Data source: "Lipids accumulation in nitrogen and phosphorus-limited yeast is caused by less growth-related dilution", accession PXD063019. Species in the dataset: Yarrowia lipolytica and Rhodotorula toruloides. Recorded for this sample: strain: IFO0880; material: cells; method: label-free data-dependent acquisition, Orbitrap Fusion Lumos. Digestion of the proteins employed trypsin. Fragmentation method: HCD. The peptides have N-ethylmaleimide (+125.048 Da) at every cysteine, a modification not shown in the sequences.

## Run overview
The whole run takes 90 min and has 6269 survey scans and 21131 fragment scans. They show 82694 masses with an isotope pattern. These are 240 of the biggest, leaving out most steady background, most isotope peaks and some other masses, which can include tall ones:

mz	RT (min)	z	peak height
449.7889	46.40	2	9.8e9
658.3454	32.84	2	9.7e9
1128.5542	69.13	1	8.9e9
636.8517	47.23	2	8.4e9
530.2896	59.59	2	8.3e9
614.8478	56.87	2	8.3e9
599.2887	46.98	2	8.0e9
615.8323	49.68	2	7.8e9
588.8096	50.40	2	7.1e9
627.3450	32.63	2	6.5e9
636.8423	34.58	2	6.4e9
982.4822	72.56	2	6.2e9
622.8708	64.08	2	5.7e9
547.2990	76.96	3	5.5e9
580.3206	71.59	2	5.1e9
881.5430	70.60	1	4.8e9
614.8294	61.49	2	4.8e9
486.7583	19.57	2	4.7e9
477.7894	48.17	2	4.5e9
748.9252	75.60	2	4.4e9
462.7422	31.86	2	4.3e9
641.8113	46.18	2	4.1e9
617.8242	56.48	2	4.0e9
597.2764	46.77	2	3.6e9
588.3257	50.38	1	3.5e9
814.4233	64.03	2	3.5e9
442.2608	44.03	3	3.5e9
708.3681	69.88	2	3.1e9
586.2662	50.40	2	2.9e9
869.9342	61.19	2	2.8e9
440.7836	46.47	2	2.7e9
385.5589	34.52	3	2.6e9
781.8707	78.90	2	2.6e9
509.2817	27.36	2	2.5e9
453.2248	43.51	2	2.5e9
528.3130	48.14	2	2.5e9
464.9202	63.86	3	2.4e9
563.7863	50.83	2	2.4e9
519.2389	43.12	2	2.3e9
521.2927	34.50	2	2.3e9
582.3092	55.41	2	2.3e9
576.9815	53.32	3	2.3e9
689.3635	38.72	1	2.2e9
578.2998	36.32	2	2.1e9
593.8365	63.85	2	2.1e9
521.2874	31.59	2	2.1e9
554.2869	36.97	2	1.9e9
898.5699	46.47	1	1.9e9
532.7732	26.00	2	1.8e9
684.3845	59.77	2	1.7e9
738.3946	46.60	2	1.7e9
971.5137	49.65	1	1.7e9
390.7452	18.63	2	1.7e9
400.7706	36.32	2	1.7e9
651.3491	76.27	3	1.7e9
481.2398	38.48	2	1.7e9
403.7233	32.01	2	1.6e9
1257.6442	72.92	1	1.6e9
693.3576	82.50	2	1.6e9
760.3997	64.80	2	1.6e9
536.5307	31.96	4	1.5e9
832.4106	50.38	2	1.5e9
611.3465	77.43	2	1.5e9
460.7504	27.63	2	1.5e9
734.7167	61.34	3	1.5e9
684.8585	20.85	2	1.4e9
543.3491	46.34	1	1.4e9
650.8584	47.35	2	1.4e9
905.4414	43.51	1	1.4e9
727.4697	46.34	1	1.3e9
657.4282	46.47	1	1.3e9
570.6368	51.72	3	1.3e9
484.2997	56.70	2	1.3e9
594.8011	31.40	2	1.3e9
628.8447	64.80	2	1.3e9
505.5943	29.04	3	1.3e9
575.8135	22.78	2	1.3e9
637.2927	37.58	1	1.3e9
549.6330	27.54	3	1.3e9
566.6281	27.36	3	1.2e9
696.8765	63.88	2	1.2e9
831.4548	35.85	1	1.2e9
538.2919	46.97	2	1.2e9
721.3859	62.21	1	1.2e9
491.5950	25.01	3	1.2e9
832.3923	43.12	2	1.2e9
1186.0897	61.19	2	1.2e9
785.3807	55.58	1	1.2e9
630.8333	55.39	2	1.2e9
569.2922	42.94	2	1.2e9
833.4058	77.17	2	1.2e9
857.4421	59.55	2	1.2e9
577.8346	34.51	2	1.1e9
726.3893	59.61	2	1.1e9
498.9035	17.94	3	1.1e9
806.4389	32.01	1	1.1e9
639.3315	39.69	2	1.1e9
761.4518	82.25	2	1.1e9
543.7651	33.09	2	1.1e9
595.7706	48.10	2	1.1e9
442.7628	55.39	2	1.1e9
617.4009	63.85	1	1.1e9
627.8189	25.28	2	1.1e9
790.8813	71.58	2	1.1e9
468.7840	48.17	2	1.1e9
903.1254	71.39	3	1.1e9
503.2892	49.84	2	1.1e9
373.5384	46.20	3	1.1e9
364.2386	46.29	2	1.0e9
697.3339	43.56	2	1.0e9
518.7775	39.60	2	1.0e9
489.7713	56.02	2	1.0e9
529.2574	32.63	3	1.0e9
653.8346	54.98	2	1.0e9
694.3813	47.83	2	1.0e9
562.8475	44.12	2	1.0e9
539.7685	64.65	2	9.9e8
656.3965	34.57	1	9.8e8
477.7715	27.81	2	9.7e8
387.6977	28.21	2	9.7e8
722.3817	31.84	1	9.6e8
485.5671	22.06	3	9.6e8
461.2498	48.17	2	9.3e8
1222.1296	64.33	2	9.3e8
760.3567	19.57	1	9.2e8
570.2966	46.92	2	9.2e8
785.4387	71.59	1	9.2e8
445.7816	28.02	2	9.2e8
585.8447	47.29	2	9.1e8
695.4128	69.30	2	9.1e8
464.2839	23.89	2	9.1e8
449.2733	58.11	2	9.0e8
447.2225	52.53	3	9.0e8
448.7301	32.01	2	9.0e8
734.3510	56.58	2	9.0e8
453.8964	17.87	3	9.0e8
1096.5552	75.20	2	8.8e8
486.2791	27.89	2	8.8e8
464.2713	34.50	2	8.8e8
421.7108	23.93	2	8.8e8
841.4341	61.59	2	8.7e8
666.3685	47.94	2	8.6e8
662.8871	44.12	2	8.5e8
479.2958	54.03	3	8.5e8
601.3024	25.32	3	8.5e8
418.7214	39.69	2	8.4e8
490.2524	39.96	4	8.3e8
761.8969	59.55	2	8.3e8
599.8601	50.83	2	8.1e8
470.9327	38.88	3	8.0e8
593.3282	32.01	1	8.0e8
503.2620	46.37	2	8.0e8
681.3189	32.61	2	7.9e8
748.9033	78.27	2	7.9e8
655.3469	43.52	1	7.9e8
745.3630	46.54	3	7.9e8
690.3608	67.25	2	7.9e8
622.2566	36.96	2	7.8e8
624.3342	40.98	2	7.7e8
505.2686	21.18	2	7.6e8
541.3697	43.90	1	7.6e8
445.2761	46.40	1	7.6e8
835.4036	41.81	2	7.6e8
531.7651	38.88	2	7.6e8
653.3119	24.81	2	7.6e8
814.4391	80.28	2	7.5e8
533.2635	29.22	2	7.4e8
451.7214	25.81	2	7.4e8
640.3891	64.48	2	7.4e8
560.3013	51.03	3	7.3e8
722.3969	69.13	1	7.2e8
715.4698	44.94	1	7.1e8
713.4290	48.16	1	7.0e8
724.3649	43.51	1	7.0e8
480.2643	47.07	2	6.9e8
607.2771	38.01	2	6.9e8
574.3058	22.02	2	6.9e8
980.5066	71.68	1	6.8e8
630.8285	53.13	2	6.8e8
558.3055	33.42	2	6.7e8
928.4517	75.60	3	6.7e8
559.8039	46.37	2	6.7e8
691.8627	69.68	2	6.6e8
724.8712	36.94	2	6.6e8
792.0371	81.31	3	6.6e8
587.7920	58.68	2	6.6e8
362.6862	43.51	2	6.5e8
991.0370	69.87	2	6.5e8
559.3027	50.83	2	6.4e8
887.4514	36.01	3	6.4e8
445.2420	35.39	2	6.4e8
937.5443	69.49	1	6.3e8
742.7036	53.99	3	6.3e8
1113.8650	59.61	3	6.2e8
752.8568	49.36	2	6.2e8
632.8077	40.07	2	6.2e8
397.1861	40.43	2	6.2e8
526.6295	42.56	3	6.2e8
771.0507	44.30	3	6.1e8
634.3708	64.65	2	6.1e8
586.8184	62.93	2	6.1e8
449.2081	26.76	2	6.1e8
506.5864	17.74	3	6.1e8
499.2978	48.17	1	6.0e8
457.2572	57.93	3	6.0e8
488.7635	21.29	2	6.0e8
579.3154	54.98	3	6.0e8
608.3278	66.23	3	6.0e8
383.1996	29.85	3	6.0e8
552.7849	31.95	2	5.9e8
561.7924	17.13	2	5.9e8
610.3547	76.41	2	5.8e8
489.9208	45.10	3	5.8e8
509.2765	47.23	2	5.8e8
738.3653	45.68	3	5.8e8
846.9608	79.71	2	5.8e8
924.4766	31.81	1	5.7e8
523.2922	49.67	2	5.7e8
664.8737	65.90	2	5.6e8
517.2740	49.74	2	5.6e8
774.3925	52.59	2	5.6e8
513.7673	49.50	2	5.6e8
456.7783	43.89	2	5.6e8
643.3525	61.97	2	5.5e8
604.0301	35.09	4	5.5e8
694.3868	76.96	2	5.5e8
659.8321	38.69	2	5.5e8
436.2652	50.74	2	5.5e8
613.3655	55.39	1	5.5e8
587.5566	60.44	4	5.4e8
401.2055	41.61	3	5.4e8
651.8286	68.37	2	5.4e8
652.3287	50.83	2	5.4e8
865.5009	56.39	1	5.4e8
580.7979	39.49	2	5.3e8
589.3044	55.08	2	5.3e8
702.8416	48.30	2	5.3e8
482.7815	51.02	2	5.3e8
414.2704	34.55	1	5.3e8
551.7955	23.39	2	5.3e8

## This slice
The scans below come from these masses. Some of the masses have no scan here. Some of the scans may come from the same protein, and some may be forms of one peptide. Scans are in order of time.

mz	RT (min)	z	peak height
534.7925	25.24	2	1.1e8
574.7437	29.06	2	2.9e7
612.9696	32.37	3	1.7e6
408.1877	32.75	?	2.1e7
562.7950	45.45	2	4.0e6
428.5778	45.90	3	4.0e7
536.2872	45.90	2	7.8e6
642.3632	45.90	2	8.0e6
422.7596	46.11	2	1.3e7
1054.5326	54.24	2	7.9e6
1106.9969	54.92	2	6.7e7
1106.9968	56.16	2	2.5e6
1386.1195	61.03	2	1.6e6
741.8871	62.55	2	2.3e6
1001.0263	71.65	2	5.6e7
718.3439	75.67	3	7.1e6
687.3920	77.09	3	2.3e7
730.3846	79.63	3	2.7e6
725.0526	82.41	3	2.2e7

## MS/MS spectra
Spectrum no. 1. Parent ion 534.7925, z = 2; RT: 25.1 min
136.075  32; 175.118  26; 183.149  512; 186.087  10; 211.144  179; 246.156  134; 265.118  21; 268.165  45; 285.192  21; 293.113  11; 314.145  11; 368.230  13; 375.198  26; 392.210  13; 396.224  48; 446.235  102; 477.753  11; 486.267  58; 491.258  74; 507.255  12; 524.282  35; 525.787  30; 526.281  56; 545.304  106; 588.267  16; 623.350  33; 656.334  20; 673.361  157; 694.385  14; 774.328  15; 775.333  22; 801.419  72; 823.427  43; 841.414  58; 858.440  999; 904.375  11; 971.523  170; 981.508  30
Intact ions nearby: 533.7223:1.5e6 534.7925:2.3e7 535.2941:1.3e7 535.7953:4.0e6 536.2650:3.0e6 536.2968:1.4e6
Leading candidate: PIGQQVAEAR
Reliability: confident
Protein: Uncharacterized protein (FGENESH: predicted gene_7.100, A0A0K3CDQ8)
Peak annotations: 175.12 y1 | 183.15 a2 | 186.09 int(GQ) | 211.14 b2 | 246.16 y2 | 268.17 b3 | 314.15 int(GQQ) | 368.23 a4 | 375.20 y3 | 392.21 y7-H2O^2+ | 396.22 b4 | 446.24 y4 | 477.75 y9-NH3^2+ | 486.27 y9^2+ | 507.26 b5-NH3 | 524.28 b5 | 525.79 precursor-H2O^2+ | 526.28 precursor-NH3^2+ | 545.30 y5 | 623.35 b6 | 656.33 y6-NH3 | 673.36 y6 | 694.39 b7 | 801.42 y7 | 823.43 b8 | 841.41 y8-NH3 | 858.44 y8 | 971.52 y9

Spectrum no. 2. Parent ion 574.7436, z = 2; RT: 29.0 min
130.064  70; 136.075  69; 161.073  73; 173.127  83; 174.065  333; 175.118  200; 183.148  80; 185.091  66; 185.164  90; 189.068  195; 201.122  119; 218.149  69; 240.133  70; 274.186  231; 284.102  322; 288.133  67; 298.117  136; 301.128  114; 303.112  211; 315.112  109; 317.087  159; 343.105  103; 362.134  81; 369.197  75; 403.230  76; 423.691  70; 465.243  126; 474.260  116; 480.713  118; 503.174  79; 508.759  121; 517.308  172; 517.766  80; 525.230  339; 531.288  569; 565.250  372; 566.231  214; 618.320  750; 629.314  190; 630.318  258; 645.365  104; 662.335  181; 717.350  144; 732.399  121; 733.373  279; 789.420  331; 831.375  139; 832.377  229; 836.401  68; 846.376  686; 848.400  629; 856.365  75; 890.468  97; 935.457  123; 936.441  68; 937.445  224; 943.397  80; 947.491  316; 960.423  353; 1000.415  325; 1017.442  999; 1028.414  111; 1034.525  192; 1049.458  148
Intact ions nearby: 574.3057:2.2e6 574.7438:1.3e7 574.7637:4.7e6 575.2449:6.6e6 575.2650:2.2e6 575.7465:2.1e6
Leading candidate: MGNCSGAEVR
Reliability: confident
Protein: 26S proteasome regulatory subunit 8 homolog (FGENESH: predicted gene_3.392, A0A0K3CC06)
Peak annotations: 161.07 a2 | 175.12 y1 | 189.07 b2 | 274.19 y2 | 303.11 b3 | 315.11 int(NC-CO) | 343.11 int(NC) | 403.23 y3 | 423.69 y7^2+ | 480.71 y8^2+ | 531.29 y5 | 566.23 precursor-NH3^2+ | 618.32 y6 | 846.38 y7 | 943.40 y8-NH3 | 960.42 y8 | 1000.42 y9-NH3 | 1017.44 y9
Probable second peptide in the scan: LSGTGSQGATIR (2+), giving 201.12 b2 | 517.31 y5 | 645.37 y6 | 732.40 y7 | 789.42 y8 | 890.47 y9 | 947.49 y10 | 1034.53 y11

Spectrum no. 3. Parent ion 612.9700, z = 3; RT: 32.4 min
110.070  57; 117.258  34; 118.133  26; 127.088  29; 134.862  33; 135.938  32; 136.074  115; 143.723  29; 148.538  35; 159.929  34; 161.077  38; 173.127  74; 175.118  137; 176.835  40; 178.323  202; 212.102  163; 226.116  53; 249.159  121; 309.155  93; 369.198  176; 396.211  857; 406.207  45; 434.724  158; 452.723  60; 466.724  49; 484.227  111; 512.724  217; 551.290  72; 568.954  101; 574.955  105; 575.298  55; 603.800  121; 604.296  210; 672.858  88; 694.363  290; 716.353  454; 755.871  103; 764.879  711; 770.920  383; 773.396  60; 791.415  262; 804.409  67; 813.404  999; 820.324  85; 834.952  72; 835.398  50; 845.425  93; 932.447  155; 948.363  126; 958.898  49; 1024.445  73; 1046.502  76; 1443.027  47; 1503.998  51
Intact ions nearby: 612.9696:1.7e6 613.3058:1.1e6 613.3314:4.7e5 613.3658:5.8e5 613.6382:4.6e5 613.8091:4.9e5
Leading candidate: GGPPPPPTGGSGSPPIN(+0.98)GHR
Reliability: fairly confident
Protein: FGENESH: predicted gene_6.66 protein (FGENESH: predicted gene_6.66, A0A0K3CEE3)
Peak annotations: 110.07 imm. H | 175.12 y1 | 212.10 b3 | 309.16 b4 | 369.20 y3 | 396.21 y7^2+ | 406.21 b5 | 484.23 y4 | 574.96 y18^3+ | 694.36 y6 | 716.35 y15^2+ | 755.87 y16-H2O^2+ | 764.88 y16^2+ | 791.42 y7 | 804.41 y17-H2O^2+ | 813.40 y17^2+ | 1046.50 b13

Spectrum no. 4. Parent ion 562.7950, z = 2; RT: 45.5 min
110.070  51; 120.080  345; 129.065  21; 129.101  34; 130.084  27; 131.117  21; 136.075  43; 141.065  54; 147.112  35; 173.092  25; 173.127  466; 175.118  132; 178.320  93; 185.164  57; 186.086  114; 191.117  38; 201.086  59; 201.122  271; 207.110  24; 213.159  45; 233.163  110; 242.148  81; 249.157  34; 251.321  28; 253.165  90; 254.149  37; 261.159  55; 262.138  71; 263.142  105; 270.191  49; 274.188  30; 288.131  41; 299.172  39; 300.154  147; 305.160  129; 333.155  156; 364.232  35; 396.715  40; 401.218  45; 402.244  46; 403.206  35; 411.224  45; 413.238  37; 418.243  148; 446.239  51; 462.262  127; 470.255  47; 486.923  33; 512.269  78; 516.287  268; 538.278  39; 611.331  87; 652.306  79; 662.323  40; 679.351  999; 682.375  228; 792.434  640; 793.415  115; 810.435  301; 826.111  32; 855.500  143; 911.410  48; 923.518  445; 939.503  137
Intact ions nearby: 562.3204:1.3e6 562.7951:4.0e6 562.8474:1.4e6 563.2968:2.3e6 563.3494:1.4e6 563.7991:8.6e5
Leading candidate: GGAFLYNQVR
Reliability: confident
Protein: Pseudouridine synthase (AAT19DRAFT_14436, A0A2T0ABM9)
Peak annotations: 120.08 imm. F | 129.07 int(GA) | 136.08 imm. Y | 175.12 y1 | 186.09 b3 | 233.16 int(FL-CO) | 261.16 int(FL) | 274.19 y2 | 305.16 a4 | 333.16 b4 | 402.24 y3 | 418.24 a5 | 446.24 b5 | 470.26 y7^2+ | 516.29 y4 | 662.32 y5-NH3 | 679.35 y5 | 792.43 y6 | 939.50 y7
Probable second peptide in the scan: TVIQAVTTYK (2+), giving 147.11 y1 | 201.12 b2 | 411.22 y3 | 512.27 y4 | 682.38 y6 | 810.44 y7 | 923.52 y8

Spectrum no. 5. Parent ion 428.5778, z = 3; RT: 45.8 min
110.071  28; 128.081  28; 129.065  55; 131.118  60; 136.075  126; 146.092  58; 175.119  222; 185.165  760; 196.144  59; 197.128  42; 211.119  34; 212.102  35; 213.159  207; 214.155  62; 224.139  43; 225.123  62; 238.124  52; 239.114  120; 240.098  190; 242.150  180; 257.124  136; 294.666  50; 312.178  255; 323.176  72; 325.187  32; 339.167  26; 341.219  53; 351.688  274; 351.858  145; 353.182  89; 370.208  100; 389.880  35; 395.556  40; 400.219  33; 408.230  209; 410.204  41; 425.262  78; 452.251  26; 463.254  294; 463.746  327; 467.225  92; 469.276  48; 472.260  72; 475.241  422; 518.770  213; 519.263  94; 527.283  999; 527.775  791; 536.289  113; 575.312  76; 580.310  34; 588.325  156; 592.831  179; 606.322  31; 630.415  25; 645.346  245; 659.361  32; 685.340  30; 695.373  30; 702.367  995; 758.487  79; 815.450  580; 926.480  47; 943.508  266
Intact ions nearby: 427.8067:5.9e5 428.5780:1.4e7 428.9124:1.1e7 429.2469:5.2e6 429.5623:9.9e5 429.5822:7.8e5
Leading candidate: VLQQLGGLYHR
Reliability: confident
Protein: FGENESH: predicted gene_6.66 protein (FGENESH: predicted gene_6.66, A0A0K3CEE3)
Peak annotations: 110.07 imm. H | 136.08 imm. Y | 175.12 y1 | 185.17 a2 | 213.16 b2 | 214.16 int(LQ-CO) | 238.12 y3^2+ | 242.15 int(LQ) | 257.12 int(QQ) | 294.67 y4^2+ | 312.18 y2 | 323.18 y5^2+ | 341.22 b3 | 351.69 y6^2+ | 370.21 int(LQQ) | 395.56 y10^3+ | 408.23 y7^2+ | 452.25 b4-NH3 | 463.75 y8-NH3^2+ | 469.28 b4 | 472.26 y8^2+ | 475.24 y3 | 527.78 y9-NH3^2+ | 536.29 y9^2+ | 588.33 y4 | 592.83 y10^2+ | 645.35 y5 | 685.34 y6-NH3 | 702.37 y6 | 815.45 y7 | 926.48 y8-NH3 | 943.51 y8

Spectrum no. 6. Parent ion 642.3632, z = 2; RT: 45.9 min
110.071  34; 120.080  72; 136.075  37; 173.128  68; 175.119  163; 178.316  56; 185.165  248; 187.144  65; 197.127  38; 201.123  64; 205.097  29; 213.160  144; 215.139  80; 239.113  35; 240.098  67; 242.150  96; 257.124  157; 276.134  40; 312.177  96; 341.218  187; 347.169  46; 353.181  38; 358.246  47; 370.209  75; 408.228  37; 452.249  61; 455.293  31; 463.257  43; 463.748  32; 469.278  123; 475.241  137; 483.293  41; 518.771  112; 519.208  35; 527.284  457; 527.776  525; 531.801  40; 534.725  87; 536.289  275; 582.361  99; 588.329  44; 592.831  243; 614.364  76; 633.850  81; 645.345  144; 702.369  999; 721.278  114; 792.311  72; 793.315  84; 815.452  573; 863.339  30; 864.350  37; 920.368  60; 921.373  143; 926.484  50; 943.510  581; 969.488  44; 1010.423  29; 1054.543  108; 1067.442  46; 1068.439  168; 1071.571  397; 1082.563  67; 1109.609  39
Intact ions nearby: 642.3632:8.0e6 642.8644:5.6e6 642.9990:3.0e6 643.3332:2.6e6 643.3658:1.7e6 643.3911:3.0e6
The same neutral mass as scan 5, at another charge and at about the same time. Recurring here: scan 5's y4, y5, y6, y7, y7^2+, y8, y9^2+ and y10^2+.
Leading candidate: VLQQLGGLYHR
Reliability: confident
Protein: FGENESH: predicted gene_6.66 protein (FGENESH: predicted gene_6.66, A0A0K3CEE3)
Peak annotations: 110.07 imm. H | 136.08 imm. Y | 175.12 y1 | 185.17 a2 | 213.16 b2 | 242.15 int(LQ) | 257.12 int(QQ) | 312.18 y2 | 341.22 b3 | 370.21 int(LQQ) | 408.23 y7^2+ | 452.25 b4-NH3 | 463.75 y8-NH3^2+ | 469.28 b4 | 475.24 y3 | 483.29 int(LQQL) | 527.78 y9-NH3^2+ | 536.29 y9^2+ | 582.36 b5 | 588.33 y4 | 592.83 y10^2+ | 633.85 precursor-NH3^2+ | 645.35 y5 | 702.37 y6 | 815.45 y7 | 926.48 y8-NH3 | 943.51 y8 | 1054.54 y9-NH3 | 1071.57 y9 | 1109.61 b10
Probable second peptide in the scan: ITFGAASDGDGDR (2+), giving 215.14 b2 | 347.17 y3 | 721.28 y7 | 792.31 y8 | 920.37 y10 | 1067.44 y11

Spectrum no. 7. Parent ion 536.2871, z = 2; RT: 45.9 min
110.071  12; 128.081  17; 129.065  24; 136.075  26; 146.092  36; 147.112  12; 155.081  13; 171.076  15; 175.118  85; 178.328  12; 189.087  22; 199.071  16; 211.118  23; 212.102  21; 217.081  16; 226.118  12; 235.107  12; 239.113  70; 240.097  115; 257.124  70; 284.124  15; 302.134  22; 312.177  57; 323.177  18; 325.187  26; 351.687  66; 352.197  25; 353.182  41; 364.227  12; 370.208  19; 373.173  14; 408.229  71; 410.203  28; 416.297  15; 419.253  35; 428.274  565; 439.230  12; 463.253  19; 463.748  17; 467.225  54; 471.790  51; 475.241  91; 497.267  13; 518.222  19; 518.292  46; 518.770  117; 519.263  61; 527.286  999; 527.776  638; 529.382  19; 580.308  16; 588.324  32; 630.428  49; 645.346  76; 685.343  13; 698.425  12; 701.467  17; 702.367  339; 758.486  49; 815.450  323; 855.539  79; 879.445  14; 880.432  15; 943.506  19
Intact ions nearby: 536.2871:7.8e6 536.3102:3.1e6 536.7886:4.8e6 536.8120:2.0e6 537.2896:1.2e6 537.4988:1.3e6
Compared with scan 5, this peptide measures about 212.15 Da lighter. The two peak together, so the shorter may have broken off the longer in the ion source. The peaks in common include scan 5's y4, y5, y5^2+, y6, y6^2+, y7, y7^2+ and y8. Shifted by that mass: scan 5's b4 to 257.12 (b2 here).
Leading candidate: QQLGGLYHR
Reliability: confident
Protein: FGENESH: predicted gene_6.66 protein (FGENESH: predicted gene_6.66, A0A0K3CEE3)
Peak annotations: 110.07 imm. H | 136.08 imm. Y | 175.12 y1 | 239.11 b2-H2O | 240.10 b2-NH3 | 257.12 b2 | 312.18 y2 | 323.18 y5^2+ | 351.69 y6^2+ | 352.20 b3-H2O | 353.18 b3-NH3 | 370.21 b3 | 408.23 y7^2+ | 410.20 b4-NH3 | 463.75 y8-NH3^2+ | 467.23 b5-NH3 | 475.24 y3 | 527.29 precursor-H2O^2+ | 527.78 precursor-NH3^2+ | 580.31 b6-NH3 | 588.32 y4 | 645.35 y5 | 685.34 y6-NH3 | 702.37 y6 | 815.45 y7 | 879.45 b8-H2O | 880.43 b8-NH3 | 943.51 y8

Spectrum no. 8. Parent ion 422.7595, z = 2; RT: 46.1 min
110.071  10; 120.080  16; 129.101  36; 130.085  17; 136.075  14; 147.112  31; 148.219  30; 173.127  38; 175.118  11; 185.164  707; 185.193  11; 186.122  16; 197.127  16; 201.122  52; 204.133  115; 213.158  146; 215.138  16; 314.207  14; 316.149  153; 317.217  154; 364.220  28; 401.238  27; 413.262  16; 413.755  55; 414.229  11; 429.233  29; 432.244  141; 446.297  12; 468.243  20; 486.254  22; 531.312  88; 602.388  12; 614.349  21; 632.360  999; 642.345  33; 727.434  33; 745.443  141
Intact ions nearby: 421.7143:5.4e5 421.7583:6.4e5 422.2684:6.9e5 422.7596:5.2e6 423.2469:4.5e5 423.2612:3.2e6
Leading candidate: VITVDLGK
Reliability: confident
Protein: Transcription elongation factor SPT5 (FGENESH: predicted gene_1.697, A0A0K3CCG1)
Peak annotations: 129.10 y1-H2O | 130.09 y1-NH3 | 147.11 y1 | 173.13 int(TV-CO) | 185.16 a2 | 186.12 y2-H2O | 197.13 int(IT-H2O) | 201.12 int(TV) | 204.13 y2 | 213.16 b2 | 215.14 int(IT) | 314.21 b3 | 316.15 int(TVD) | 317.22 y3 | 364.22 y7-H2O^2+ | 413.76 precursor-H2O^2+ | 414.23 y4-H2O | 429.23 int(ITVD) | 432.24 y4 | 531.31 y5 | 614.35 y6-H2O | 632.36 y6 | 727.43 y7-H2O | 745.44 y7

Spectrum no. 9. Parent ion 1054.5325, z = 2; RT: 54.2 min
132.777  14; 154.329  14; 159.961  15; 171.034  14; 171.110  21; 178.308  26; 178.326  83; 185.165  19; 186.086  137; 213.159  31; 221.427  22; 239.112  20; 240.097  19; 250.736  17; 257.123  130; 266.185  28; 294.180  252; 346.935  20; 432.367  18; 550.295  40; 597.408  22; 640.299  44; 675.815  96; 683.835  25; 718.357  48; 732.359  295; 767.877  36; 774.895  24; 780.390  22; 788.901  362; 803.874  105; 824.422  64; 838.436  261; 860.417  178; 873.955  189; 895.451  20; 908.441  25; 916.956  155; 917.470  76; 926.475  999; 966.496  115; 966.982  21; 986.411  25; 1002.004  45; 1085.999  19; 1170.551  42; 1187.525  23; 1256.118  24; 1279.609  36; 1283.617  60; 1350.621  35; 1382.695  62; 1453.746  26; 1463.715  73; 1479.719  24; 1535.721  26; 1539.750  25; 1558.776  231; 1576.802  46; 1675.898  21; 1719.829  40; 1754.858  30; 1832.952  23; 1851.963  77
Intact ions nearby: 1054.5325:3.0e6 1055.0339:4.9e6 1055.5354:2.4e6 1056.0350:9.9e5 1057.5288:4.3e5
Leading candidate: NAAPPVPESNRTEGDAIIVAS
Reliability: confident
Protein: RHTO0S05e07734g1_1 (RHTO0S_05e07734g, A0A061ATB8)
Peak annotations: 185.17 int(IV-CO) | 186.09 b2 | 213.16 int(IV) | 239.11 b3-H2O | 240.10 b3-NH3 | 257.12 b3 | 294.18 int(PPV) | 550.30 b6 | 803.87 b16^2+ | 860.42 b17^2+ | 908.44 b18-NH3^2+ | 916.96 b18^2+ | 917.47 y18-H2O^2+ | 926.48 y18^2+ | 966.50 b19^2+ | 1002.00 b20^2+ | 1535.72 b15 | 1558.78 y15 | 1719.83 b17 | 1754.86 y17 | 1851.96 y18

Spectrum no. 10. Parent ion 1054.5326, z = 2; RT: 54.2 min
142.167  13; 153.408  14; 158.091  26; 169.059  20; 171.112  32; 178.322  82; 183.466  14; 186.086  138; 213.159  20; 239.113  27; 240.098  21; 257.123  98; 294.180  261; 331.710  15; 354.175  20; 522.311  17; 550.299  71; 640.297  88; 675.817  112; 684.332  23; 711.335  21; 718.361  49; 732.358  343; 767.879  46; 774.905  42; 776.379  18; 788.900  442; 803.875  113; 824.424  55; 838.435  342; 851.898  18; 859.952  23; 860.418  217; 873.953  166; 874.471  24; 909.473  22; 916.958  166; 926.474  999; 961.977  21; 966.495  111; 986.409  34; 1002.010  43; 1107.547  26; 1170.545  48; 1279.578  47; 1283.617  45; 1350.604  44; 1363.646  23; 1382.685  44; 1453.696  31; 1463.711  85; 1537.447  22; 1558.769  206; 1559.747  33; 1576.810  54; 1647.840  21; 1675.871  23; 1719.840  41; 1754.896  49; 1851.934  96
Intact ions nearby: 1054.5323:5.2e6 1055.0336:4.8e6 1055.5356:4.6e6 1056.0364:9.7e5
Same precursor as scan 9 and at about the same time. The peaks in common include scan 9's b17, b17^2+, b18^2+, b19^2+, b20^2+, y15, y18 and y18^2+.
Leading candidate: NAAPPVPESNRTEGDAIIVAS
Reliability: confident
Protein: RHTO0S05e07734g1_1 (RHTO0S_05e07734g, A0A061ATB8)
Peak annotations: 158.09 a2 | 169.06 b2-NH3 | 171.11 int(VA) | 186.09 b2 | 213.16 int(IV) | 239.11 b3-H2O | 240.10 b3-NH3 | 257.12 b3 | 294.18 int(PPV) | 354.18 b4 | 550.30 b6 | 776.38 b8 | 803.88 b16^2+ | 851.90 b17-NH3^2+ | 860.42 b17^2+ | 916.96 b18^2+ | 926.47 y18^2+ | 961.98 y19^2+ | 966.50 b19^2+ | 1002.01 b20^2+ | 1363.65 b13 | 1558.77 y15 | 1719.84 b17 | 1754.90 y17 | 1851.93 y18

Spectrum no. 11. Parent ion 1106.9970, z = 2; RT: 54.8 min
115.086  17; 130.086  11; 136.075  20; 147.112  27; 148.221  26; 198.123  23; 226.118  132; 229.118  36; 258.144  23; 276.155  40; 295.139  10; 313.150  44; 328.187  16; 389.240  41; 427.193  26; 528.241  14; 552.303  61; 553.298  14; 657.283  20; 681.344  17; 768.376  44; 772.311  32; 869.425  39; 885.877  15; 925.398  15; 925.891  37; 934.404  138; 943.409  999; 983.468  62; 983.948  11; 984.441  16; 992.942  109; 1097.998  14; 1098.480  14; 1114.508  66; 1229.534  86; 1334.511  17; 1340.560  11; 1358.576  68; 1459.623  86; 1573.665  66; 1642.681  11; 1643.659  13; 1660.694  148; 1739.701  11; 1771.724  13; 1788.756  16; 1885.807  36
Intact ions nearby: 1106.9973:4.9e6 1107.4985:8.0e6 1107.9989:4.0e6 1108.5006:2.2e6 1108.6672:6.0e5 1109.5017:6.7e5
Leading candidate: LDVPQSNTEDMNTSEYLEK
Reliability: confident
Protein: histone deacetylase (AAT19DRAFT_13938, A0A2T0AAC2)
Peak annotations: 130.09 y1-NH3 | 136.08 imm. Y | 147.11 y1 | 198.12 int(PQ-CO) | 226.12 int(PQ) | 229.12 b2 | 258.14 y2-H2O | 276.16 y2 | 295.14 int(PQS-H2O) | 313.15 int(PQS) | 328.19 b3 | 389.24 y3 | 427.19 int(PQSN) | 528.24 int(PQSNT) | 552.30 y4 | 553.30 b5 | 657.28 int(PQSNTE) | 681.34 y5 | 768.38 y6 | 869.43 y7 | 885.88 y15-H2O^2+ | 934.40 y16-H2O^2+ | 943.41 y16^2+ | 983.47 y8 | 992.94 y17^2+ | 1098.00 precursor-H2O^2+ | 1098.48 precursor-NH3^2+ | 1114.51 y9 | 1229.53 y10 | 1340.56 y11-H2O | 1358.58 y11 | 1459.62 y12 | 1573.67 y13 | 1642.68 y14-H2O | 1660.69 y14 | 1771.72 y15-NH3 | 1788.76 y15 | 1885.81 y16

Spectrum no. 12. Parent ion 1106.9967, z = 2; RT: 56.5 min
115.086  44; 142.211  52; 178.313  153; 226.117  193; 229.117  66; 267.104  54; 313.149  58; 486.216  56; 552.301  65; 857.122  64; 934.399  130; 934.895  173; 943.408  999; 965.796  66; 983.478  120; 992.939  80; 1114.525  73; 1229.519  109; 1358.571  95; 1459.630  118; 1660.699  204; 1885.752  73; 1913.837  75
The same precursor as scan 11, but 2 min later. Recurring here: scan 11's y8, y9, y10, y11, y12, y14, y16^2+ and y17^2+.
Leading candidate: LDVPQSNTEDMNTSEYLEK
Reliability: confident
Protein: histone deacetylase (AAT19DRAFT_13938, A0A2T0AAC2)
Peak annotations: 226.12 int(PQ) | 229.12 b2 | 313.15 int(PQS) | 552.30 y4 | 934.40 y16-H2O^2+ | 934.90 y16-NH3^2+ | 943.41 y16^2+ | 983.48 y8 | 992.94 y17^2+ | 1114.53 y9 | 1229.52 y10 | 1358.57 y11 | 1459.63 y12 | 1660.70 y14

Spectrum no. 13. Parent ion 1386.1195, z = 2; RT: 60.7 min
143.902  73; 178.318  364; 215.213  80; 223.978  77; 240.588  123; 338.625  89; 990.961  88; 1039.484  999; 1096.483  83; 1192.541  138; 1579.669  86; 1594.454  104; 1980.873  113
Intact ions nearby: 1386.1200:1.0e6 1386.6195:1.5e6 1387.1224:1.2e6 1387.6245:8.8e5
Leading candidate: GPFYDNPPPGPYGGYPPAASSSGEYAR
Reliability: tentative
Protein: FGENESH: predicted gene_6.66 protein (FGENESH: predicted gene_6.66, A0A0K3CEE3), if the peptide is right
Peak annotations: 990.96 y20^2+ | 1039.48 y21^2+ | 1096.48 y22^2+ | 1192.54 y12 | 1579.67 b15 | 1980.87 y20

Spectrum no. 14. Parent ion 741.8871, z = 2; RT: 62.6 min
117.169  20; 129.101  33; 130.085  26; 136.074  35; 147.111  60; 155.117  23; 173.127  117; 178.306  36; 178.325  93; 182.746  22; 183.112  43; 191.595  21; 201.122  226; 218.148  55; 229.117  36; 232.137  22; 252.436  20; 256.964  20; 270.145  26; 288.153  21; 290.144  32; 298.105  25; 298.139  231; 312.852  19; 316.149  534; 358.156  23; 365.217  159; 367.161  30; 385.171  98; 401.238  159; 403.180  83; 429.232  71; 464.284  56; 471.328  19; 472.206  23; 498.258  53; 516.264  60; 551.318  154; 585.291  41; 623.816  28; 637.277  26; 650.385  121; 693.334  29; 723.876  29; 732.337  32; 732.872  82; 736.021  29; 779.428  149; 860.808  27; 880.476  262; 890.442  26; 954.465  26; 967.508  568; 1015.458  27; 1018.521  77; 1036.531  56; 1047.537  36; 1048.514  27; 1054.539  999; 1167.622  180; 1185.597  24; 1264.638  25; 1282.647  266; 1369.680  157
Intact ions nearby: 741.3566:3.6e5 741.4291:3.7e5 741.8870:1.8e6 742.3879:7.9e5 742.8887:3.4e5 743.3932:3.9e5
Leading candidate: LSDLSSTEVSVFAK
Reliability: confident
Protein: Transcription elongation factor SPT5 (FGENESH: predicted gene_1.697, A0A0K3CCG1)
Peak annotations: 129.10 y1-H2O | 130.09 y1-NH3 | 147.11 y1 | 173.13 a2 | 183.11 b2-H2O | 201.12 b2 | 218.15 y2 | 229.12 int(DL) | 288.15 a3 | 298.14 b3-H2O | 316.15 b3 | 365.22 y3 | 401.24 a4 | 403.18 int(SDLS) | 429.23 b4 | 464.28 y4 | 498.26 b5-H2O | 516.26 b5 | 551.32 y5 | 585.29 b6-H2O | 650.39 y6 | 732.87 precursor-H2O^2+ | 779.43 y7 | 880.48 y8 | 967.51 y9 | 1036.53 y10-H2O | 1054.54 y10 | 1167.62 y11 | 1264.64 y12-H2O | 1282.65 y12 | 1369.68 y13

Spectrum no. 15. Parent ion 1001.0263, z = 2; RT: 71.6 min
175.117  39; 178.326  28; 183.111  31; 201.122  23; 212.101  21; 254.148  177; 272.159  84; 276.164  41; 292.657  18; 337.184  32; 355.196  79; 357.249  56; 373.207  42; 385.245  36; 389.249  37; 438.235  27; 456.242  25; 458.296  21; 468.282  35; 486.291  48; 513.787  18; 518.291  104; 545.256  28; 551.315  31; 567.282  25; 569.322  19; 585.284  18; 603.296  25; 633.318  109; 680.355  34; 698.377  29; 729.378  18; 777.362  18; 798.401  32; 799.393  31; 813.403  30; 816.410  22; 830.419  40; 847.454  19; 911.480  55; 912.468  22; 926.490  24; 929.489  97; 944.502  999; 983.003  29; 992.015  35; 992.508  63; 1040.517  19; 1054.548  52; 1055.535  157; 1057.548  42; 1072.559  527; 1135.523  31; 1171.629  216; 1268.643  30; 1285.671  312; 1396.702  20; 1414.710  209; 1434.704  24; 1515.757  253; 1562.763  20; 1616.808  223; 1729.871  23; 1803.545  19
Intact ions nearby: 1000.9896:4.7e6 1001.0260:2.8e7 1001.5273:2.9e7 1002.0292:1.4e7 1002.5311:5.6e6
Leading candidate: LSALTTENVQPTIDELTR
Reliability: confident
Protein: Transcription elongation factor SPT5 (FGENESH: predicted gene_1.697, A0A0K3CCG1)
Peak annotations: 175.12 y1 | 183.11 b2-H2O | 201.12 b2 | 254.15 b3-H2O | 272.16 b3 | 276.16 y2 | 357.25 a4 | 373.21 int(SALT) | 385.25 b4 | 389.25 y3 | 458.30 a5 | 468.28 b5-H2O | 486.29 b5 | 518.29 y4 | 569.32 b6-H2O | 633.32 y5 | 698.38 b7-H2O | 729.38 y6-NH3 | 813.40 b8-NH3 | 830.42 b8 | 847.45 y7 | 911.48 b9-H2O | 912.47 b9-NH3 | 926.49 y8-H2O | 929.49 b9 | 944.50 y8 | 992.02 precursor-H2O^2+ | 992.51 precursor-NH3^2+ | 1040.52 b10-NH3 | 1054.55 y9-H2O | 1055.54 y9-NH3 | 1057.55 b10 | 1072.56 y9 | 1171.63 y10 | 1268.64 y11-NH3 | 1285.67 y11 | 1396.70 y12-H2O | 1414.71 y12 | 1515.76 y13 | 1616.81 y14 | 1729.87 y15

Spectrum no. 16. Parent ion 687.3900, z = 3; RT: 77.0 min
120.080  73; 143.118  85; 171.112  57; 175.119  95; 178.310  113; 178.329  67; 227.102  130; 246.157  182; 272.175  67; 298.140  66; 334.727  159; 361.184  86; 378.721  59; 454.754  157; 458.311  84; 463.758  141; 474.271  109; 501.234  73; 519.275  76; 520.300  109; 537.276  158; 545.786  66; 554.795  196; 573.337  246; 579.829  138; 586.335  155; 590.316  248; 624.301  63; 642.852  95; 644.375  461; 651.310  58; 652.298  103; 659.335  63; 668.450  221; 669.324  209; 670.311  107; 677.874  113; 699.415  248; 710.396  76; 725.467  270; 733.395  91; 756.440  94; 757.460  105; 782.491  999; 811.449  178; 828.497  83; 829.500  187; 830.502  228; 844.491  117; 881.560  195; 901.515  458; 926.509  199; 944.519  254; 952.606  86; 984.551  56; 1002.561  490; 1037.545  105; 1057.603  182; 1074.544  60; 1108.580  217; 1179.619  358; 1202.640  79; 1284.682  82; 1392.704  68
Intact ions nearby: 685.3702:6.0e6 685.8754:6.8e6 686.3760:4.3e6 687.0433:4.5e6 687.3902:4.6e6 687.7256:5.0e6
Leading candidate: GFIVGHVTPEAAVGGPIALVR
Reliability: confident
Protein: dihydroxy-acid dehydratase (AAT19DRAFT_14626, A0A2T0A8E1)
Peak annotations: 120.08 imm. F | 175.12 y1 | 298.14 int(PEA) | 334.73 y6^2+ | 454.75 b9^2+ | 458.31 y4 | 474.27 b5 | 519.28 b10^2+ | 545.79 b11-H2O^2+ | 554.80 b11^2+ | 590.32 b12^2+ | 668.45 y6 | 710.40 b7 | 725.47 y7 | 782.49 y8 | 811.45 b8 | 881.56 y9 | 952.61 y10 | 1037.55 b10 | 1108.58 b11 | 1179.62 b12
Probable second peptide in the scan: RSTQLIGSTITGSLAVLDAR (3+), giving 246.16 y2 | 361.18 y3 | 573.34 y5 | 586.34 b5 | 644.38 y6 | 699.42 b6 | 756.44 b7 | 757.46 y7 | 844.49 y8 | 901.52 y9 | 944.52 b9 | 1002.56 y10 | 1057.60 b10

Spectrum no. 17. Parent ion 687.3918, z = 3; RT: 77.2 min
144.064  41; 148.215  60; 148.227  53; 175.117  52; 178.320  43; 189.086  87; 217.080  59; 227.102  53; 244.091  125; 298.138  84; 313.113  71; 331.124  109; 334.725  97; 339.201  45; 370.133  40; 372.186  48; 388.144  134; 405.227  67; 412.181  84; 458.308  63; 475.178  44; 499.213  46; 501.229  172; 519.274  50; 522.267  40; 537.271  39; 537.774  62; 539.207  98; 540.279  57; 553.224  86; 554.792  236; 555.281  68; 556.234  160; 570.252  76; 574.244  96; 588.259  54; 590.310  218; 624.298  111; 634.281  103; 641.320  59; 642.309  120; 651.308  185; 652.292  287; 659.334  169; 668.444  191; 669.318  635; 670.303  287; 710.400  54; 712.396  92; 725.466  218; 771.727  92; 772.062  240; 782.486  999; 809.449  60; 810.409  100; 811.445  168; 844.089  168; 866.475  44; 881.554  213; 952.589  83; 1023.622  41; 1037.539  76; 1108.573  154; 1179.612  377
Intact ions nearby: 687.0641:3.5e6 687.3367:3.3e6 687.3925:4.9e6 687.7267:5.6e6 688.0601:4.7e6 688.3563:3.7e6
The same precursor as scan 16 and at about the same time. The peaks in common include scan 16's y1, y4, y6, y6^2+, y7, y8, y9 and y10.
Leading candidate: GFIVGHVTPEAAVGGPIALVR
Reliability: confident
Protein: dihydroxy-acid dehydratase (AAT19DRAFT_14626, A0A2T0A8E1)
Peak annotations: 175.12 y1 | 298.14 int(PEA) | 334.73 y6^2+ | 339.20 int(GPIA) | 458.31 y4 | 519.27 b10^2+ | 554.79 b11^2+ | 590.31 b12^2+ | 668.44 y6 | 710.40 b7 | 725.47 y7 | 782.49 y8 | 811.45 b8 | 881.55 y9 | 952.59 y10 | 1023.62 y11 | 1037.54 b10 | 1108.57 b11 | 1179.61 b12

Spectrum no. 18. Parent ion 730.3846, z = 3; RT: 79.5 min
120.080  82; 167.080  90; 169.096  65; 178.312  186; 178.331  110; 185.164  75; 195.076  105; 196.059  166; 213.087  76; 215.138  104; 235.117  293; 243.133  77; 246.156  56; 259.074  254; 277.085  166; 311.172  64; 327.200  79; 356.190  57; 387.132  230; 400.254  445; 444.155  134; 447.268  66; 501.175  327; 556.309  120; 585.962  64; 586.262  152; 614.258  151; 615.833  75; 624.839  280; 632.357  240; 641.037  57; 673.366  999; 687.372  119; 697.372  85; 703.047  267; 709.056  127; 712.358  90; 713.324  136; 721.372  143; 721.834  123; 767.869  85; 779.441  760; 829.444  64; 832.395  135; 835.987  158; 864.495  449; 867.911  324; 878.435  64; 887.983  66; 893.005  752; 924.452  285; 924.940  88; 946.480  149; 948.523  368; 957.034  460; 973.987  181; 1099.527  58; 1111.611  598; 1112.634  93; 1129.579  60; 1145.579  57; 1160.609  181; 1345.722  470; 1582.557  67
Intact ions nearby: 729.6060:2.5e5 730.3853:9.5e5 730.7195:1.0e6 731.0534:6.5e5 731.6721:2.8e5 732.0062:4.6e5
Leading candidate: EM(+15.99)QGGIVIPHPSEWVIPGVK
Reliability: fairly confident
Protein: Transcription elongation factor SPT5 (FGENESH: predicted gene_1.697, A0A0K3CCG1)
Peak annotations: 213.09 b2-CH4SO | 235.12 int(PH) | 259.07 b2-H2O | 277.09 b2 | 327.20 int(GGIV) | 356.19 int(QGGI) | 387.13 b3-H2O | 400.25 y4 | 444.16 b4-H2O | 447.27 int(VIPH) | 501.18 b5-H2O | 556.31 y10^2+ | 614.26 b6-H2O | 615.83 y11-H2O^2+ | 624.84 y11^2+ | 673.37 y12^2+ | 687.37 y19^3+ | 709.06 precursor-CH4SO^3+ | 713.32 b7-H2O | 779.44 y14^2+ | 835.99 y15^2+ | 864.50 y16^2+ | 893.01 y17^2+ | 924.45 b9-NH3 | 948.52 y18-NH3^2+ | 957.03 y18^2+ | 1111.61 y10 | 1345.72 y12

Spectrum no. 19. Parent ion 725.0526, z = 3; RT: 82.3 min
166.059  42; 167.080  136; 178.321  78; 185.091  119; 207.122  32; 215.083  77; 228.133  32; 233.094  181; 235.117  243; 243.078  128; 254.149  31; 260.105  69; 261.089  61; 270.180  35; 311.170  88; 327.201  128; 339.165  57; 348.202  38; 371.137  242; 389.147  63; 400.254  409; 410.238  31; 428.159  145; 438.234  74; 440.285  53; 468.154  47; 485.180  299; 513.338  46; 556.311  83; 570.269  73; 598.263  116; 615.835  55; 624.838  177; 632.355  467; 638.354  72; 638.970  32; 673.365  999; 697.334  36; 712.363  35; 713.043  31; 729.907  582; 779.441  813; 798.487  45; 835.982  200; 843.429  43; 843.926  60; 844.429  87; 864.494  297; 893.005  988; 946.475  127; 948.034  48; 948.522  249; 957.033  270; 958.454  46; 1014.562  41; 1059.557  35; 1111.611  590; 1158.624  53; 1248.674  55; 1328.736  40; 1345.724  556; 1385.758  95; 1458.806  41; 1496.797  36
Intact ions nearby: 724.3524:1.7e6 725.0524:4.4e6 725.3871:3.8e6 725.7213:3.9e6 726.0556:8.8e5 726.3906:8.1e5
Against scan 18, this peptide measures about 16.00 Da lighter. Shared peaks include that scan's y11^2+, y12, y12^2+, y14^2+, y15^2+, y16^2+, y17^2+ and y18^2+. Shifted by that mass: that scan's b2 to 261.09.
Leading candidate: EMQGGIVIPHPSEWVIPGVK
Reliability: confident
Protein: Transcription elongation factor SPT5 (FGENESH: predicted gene_1.697, A0A0K3CCG1)
Peak annotations: 167.08 int(PS-H2O) | 185.09 int(PS) | 207.12 int(PH-CO) | 228.13 int(GGI) | 233.09 a2 | 235.12 int(PH) | 243.08 b2-H2O | 254.15 int(PGV) | 260.11 int(MQ) | 261.09 b2 | 270.18 int(GIV) | 327.20 int(GGIV) | 348.20 int(IPH) | 371.14 b3-H2O | 389.15 b3 | 400.25 y4 | 428.16 b4-H2O | 485.18 b5-H2O | 513.34 y5 | 556.31 y10^2+ | 598.26 b6-H2O | 615.84 y11-H2O^2+ | 624.84 y11^2+ | 638.35 y18^3+ | 673.37 y12^2+ | 697.33 b7-H2O | 712.36 int(PSEWVI) | 729.91 y13^2+ | 779.44 y14^2+ | 798.49 y7 | 835.98 y15^2+ | 864.49 y16^2+ | 893.01 y17^2+ | 948.03 y18-H2O^2+ | 948.52 y18-NH3^2+ | 957.03 y18^2+ | 1014.56 y9 | 1111.61 y10 | 1248.67 y11 | 1345.72 y12 | 1458.81 y13

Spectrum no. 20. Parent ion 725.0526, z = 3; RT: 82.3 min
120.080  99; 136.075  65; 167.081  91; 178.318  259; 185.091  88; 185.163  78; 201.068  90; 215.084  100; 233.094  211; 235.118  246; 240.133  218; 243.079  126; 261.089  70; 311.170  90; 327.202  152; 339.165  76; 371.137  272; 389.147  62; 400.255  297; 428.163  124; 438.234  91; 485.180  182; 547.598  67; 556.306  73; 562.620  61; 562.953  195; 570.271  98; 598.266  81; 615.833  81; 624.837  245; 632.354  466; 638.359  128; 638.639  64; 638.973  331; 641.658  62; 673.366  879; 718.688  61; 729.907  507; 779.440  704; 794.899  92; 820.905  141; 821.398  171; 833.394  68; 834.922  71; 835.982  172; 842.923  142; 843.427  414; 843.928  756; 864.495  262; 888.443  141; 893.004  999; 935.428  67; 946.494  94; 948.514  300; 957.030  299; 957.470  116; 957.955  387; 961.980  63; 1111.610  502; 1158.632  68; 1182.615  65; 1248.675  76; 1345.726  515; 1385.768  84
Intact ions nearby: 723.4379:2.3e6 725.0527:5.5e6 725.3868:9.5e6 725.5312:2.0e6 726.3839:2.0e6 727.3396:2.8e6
Same precursor as scan 19 and at about the same time. Recurring here: that scan's y12^2+, y13^2+, y14^2+, y15^2+, y16^2+, y17^2+, y18^2+ and y18^3+.
Leading candidate: EMQGGIVIPHPSEWVIPGVK
Reliability: confident
Protein: Transcription elongation factor SPT5 (FGENESH: predicted gene_1.697, A0A0K3CCG1)
Peak annotations: 167.08 int(PS-H2O) | 185.09 int(PS) | 233.09 a2 | 235.12 int(PH) | 243.08 b2-H2O | 261.09 b2 | 327.20 int(GGIV) | 371.14 b3-H2O | 389.15 b3 | 400.26 y4 | 428.16 b4-H2O | 485.18 b5-H2O | 556.31 y10^2+ | 598.27 b6-H2O | 615.83 y11-H2O^2+ | 624.84 y11^2+ | 638.36 y18^3+ | 673.37 y12^2+ | 729.91 y13^2+ | 779.44 y14^2+ | 835.98 y15^2+ | 864.50 y16^2+ | 893.00 y17^2+ | 948.51 y18-NH3^2+ | 957.03 y18^2+ | 1111.61 y10 | 1248.68 y11 | 1345.73 y12

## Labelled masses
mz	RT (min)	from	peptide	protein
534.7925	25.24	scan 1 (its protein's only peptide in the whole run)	PIGQQVAEAR	Uncharacterized protein (A0A0K3CDQ8) (rests on one peptide)
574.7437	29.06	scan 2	MGNCSGAEVR	26S proteasome regulatory subunit 8 homolog (A0A0K3CC06)
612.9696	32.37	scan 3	GGPPPPPTGGSGSPPIN(+0.98)GHR	FGENESH: predicted gene_6.66 protein (A0A0K3CEE3)
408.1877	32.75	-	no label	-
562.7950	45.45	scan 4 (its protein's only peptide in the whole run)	GGAFLYNQVR	Pseudouridine synthase (A0A2T0ABM9) (rests on one peptide)
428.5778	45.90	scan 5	VLQQLGGLYHR	FGENESH: predicted gene_6.66 protein (A0A0K3CEE3)
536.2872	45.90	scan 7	QQLGGLYHR	FGENESH: predicted gene_6.66 protein (A0A0K3CEE3)
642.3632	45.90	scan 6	VLQQLGGLYHR	FGENESH: predicted gene_6.66 protein (A0A0K3CEE3)
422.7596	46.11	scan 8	VITVDLGK	Transcription elongation factor SPT5 (A0A0K3CCG1)
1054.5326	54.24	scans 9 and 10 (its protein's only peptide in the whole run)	NAAPPVPESNRTEGDAIIVAS	RHTO0S05e07734g1_1 (A0A061ATB8) (rests on one peptide)
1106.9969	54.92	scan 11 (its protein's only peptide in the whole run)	LDVPQSNTEDMNTSEYLEK	histone deacetylase (A0A2T0AAC2) (rests on one peptide)
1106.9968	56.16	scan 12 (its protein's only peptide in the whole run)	LDVPQSNTEDMNTSEYLEK	histone deacetylase (A0A2T0AAC2) (rests on one peptide)
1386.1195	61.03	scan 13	GPFYDNPPPGPYGGYPPAASSSGEYAR (uncertain)	FGENESH: predicted gene_6.66 protein (A0A0K3CEE3), if the peptide is right
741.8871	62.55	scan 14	LSDLSSTEVSVFAK	Transcription elongation factor SPT5 (A0A0K3CCG1)
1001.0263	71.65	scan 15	LSALTTENVQPTIDELTR	Transcription elongation factor SPT5 (A0A0K3CCG1)
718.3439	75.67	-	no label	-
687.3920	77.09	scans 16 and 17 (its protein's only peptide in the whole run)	GFIVGHVTPEAAVGGPIALVR	dihydroxy-acid dehydratase (A0A2T0A8E1) (rests on one peptide)
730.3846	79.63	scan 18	EM(+15.99)QGGIVIPHPSEWVIPGVK	Transcription elongation factor SPT5 (A0A0K3CCG1)
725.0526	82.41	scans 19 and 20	EMQGGIVIPHPSEWVIPGVK	Transcription elongation factor SPT5 (A0A0K3CCG1)

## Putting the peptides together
- Scans 3, 5, 6 and 7: 3 peptides of FGENESH: predicted gene_6.66 protein (FGENESH: predicted gene_6.66, A0A0K3CEE3). These scans cover residues 284-294 and 501-520 of its 1054 residues. Scan 13 may belong here too.
- Scans 8, 14, 15, 18, 19 and 20: 4 peptides of Transcription elongation factor SPT5 (FGENESH: predicted gene_1.697, A0A0K3CCG1). These scans cover residues 450-467, 585-598, 820-827 and 1193-1212 of its 1315 residues.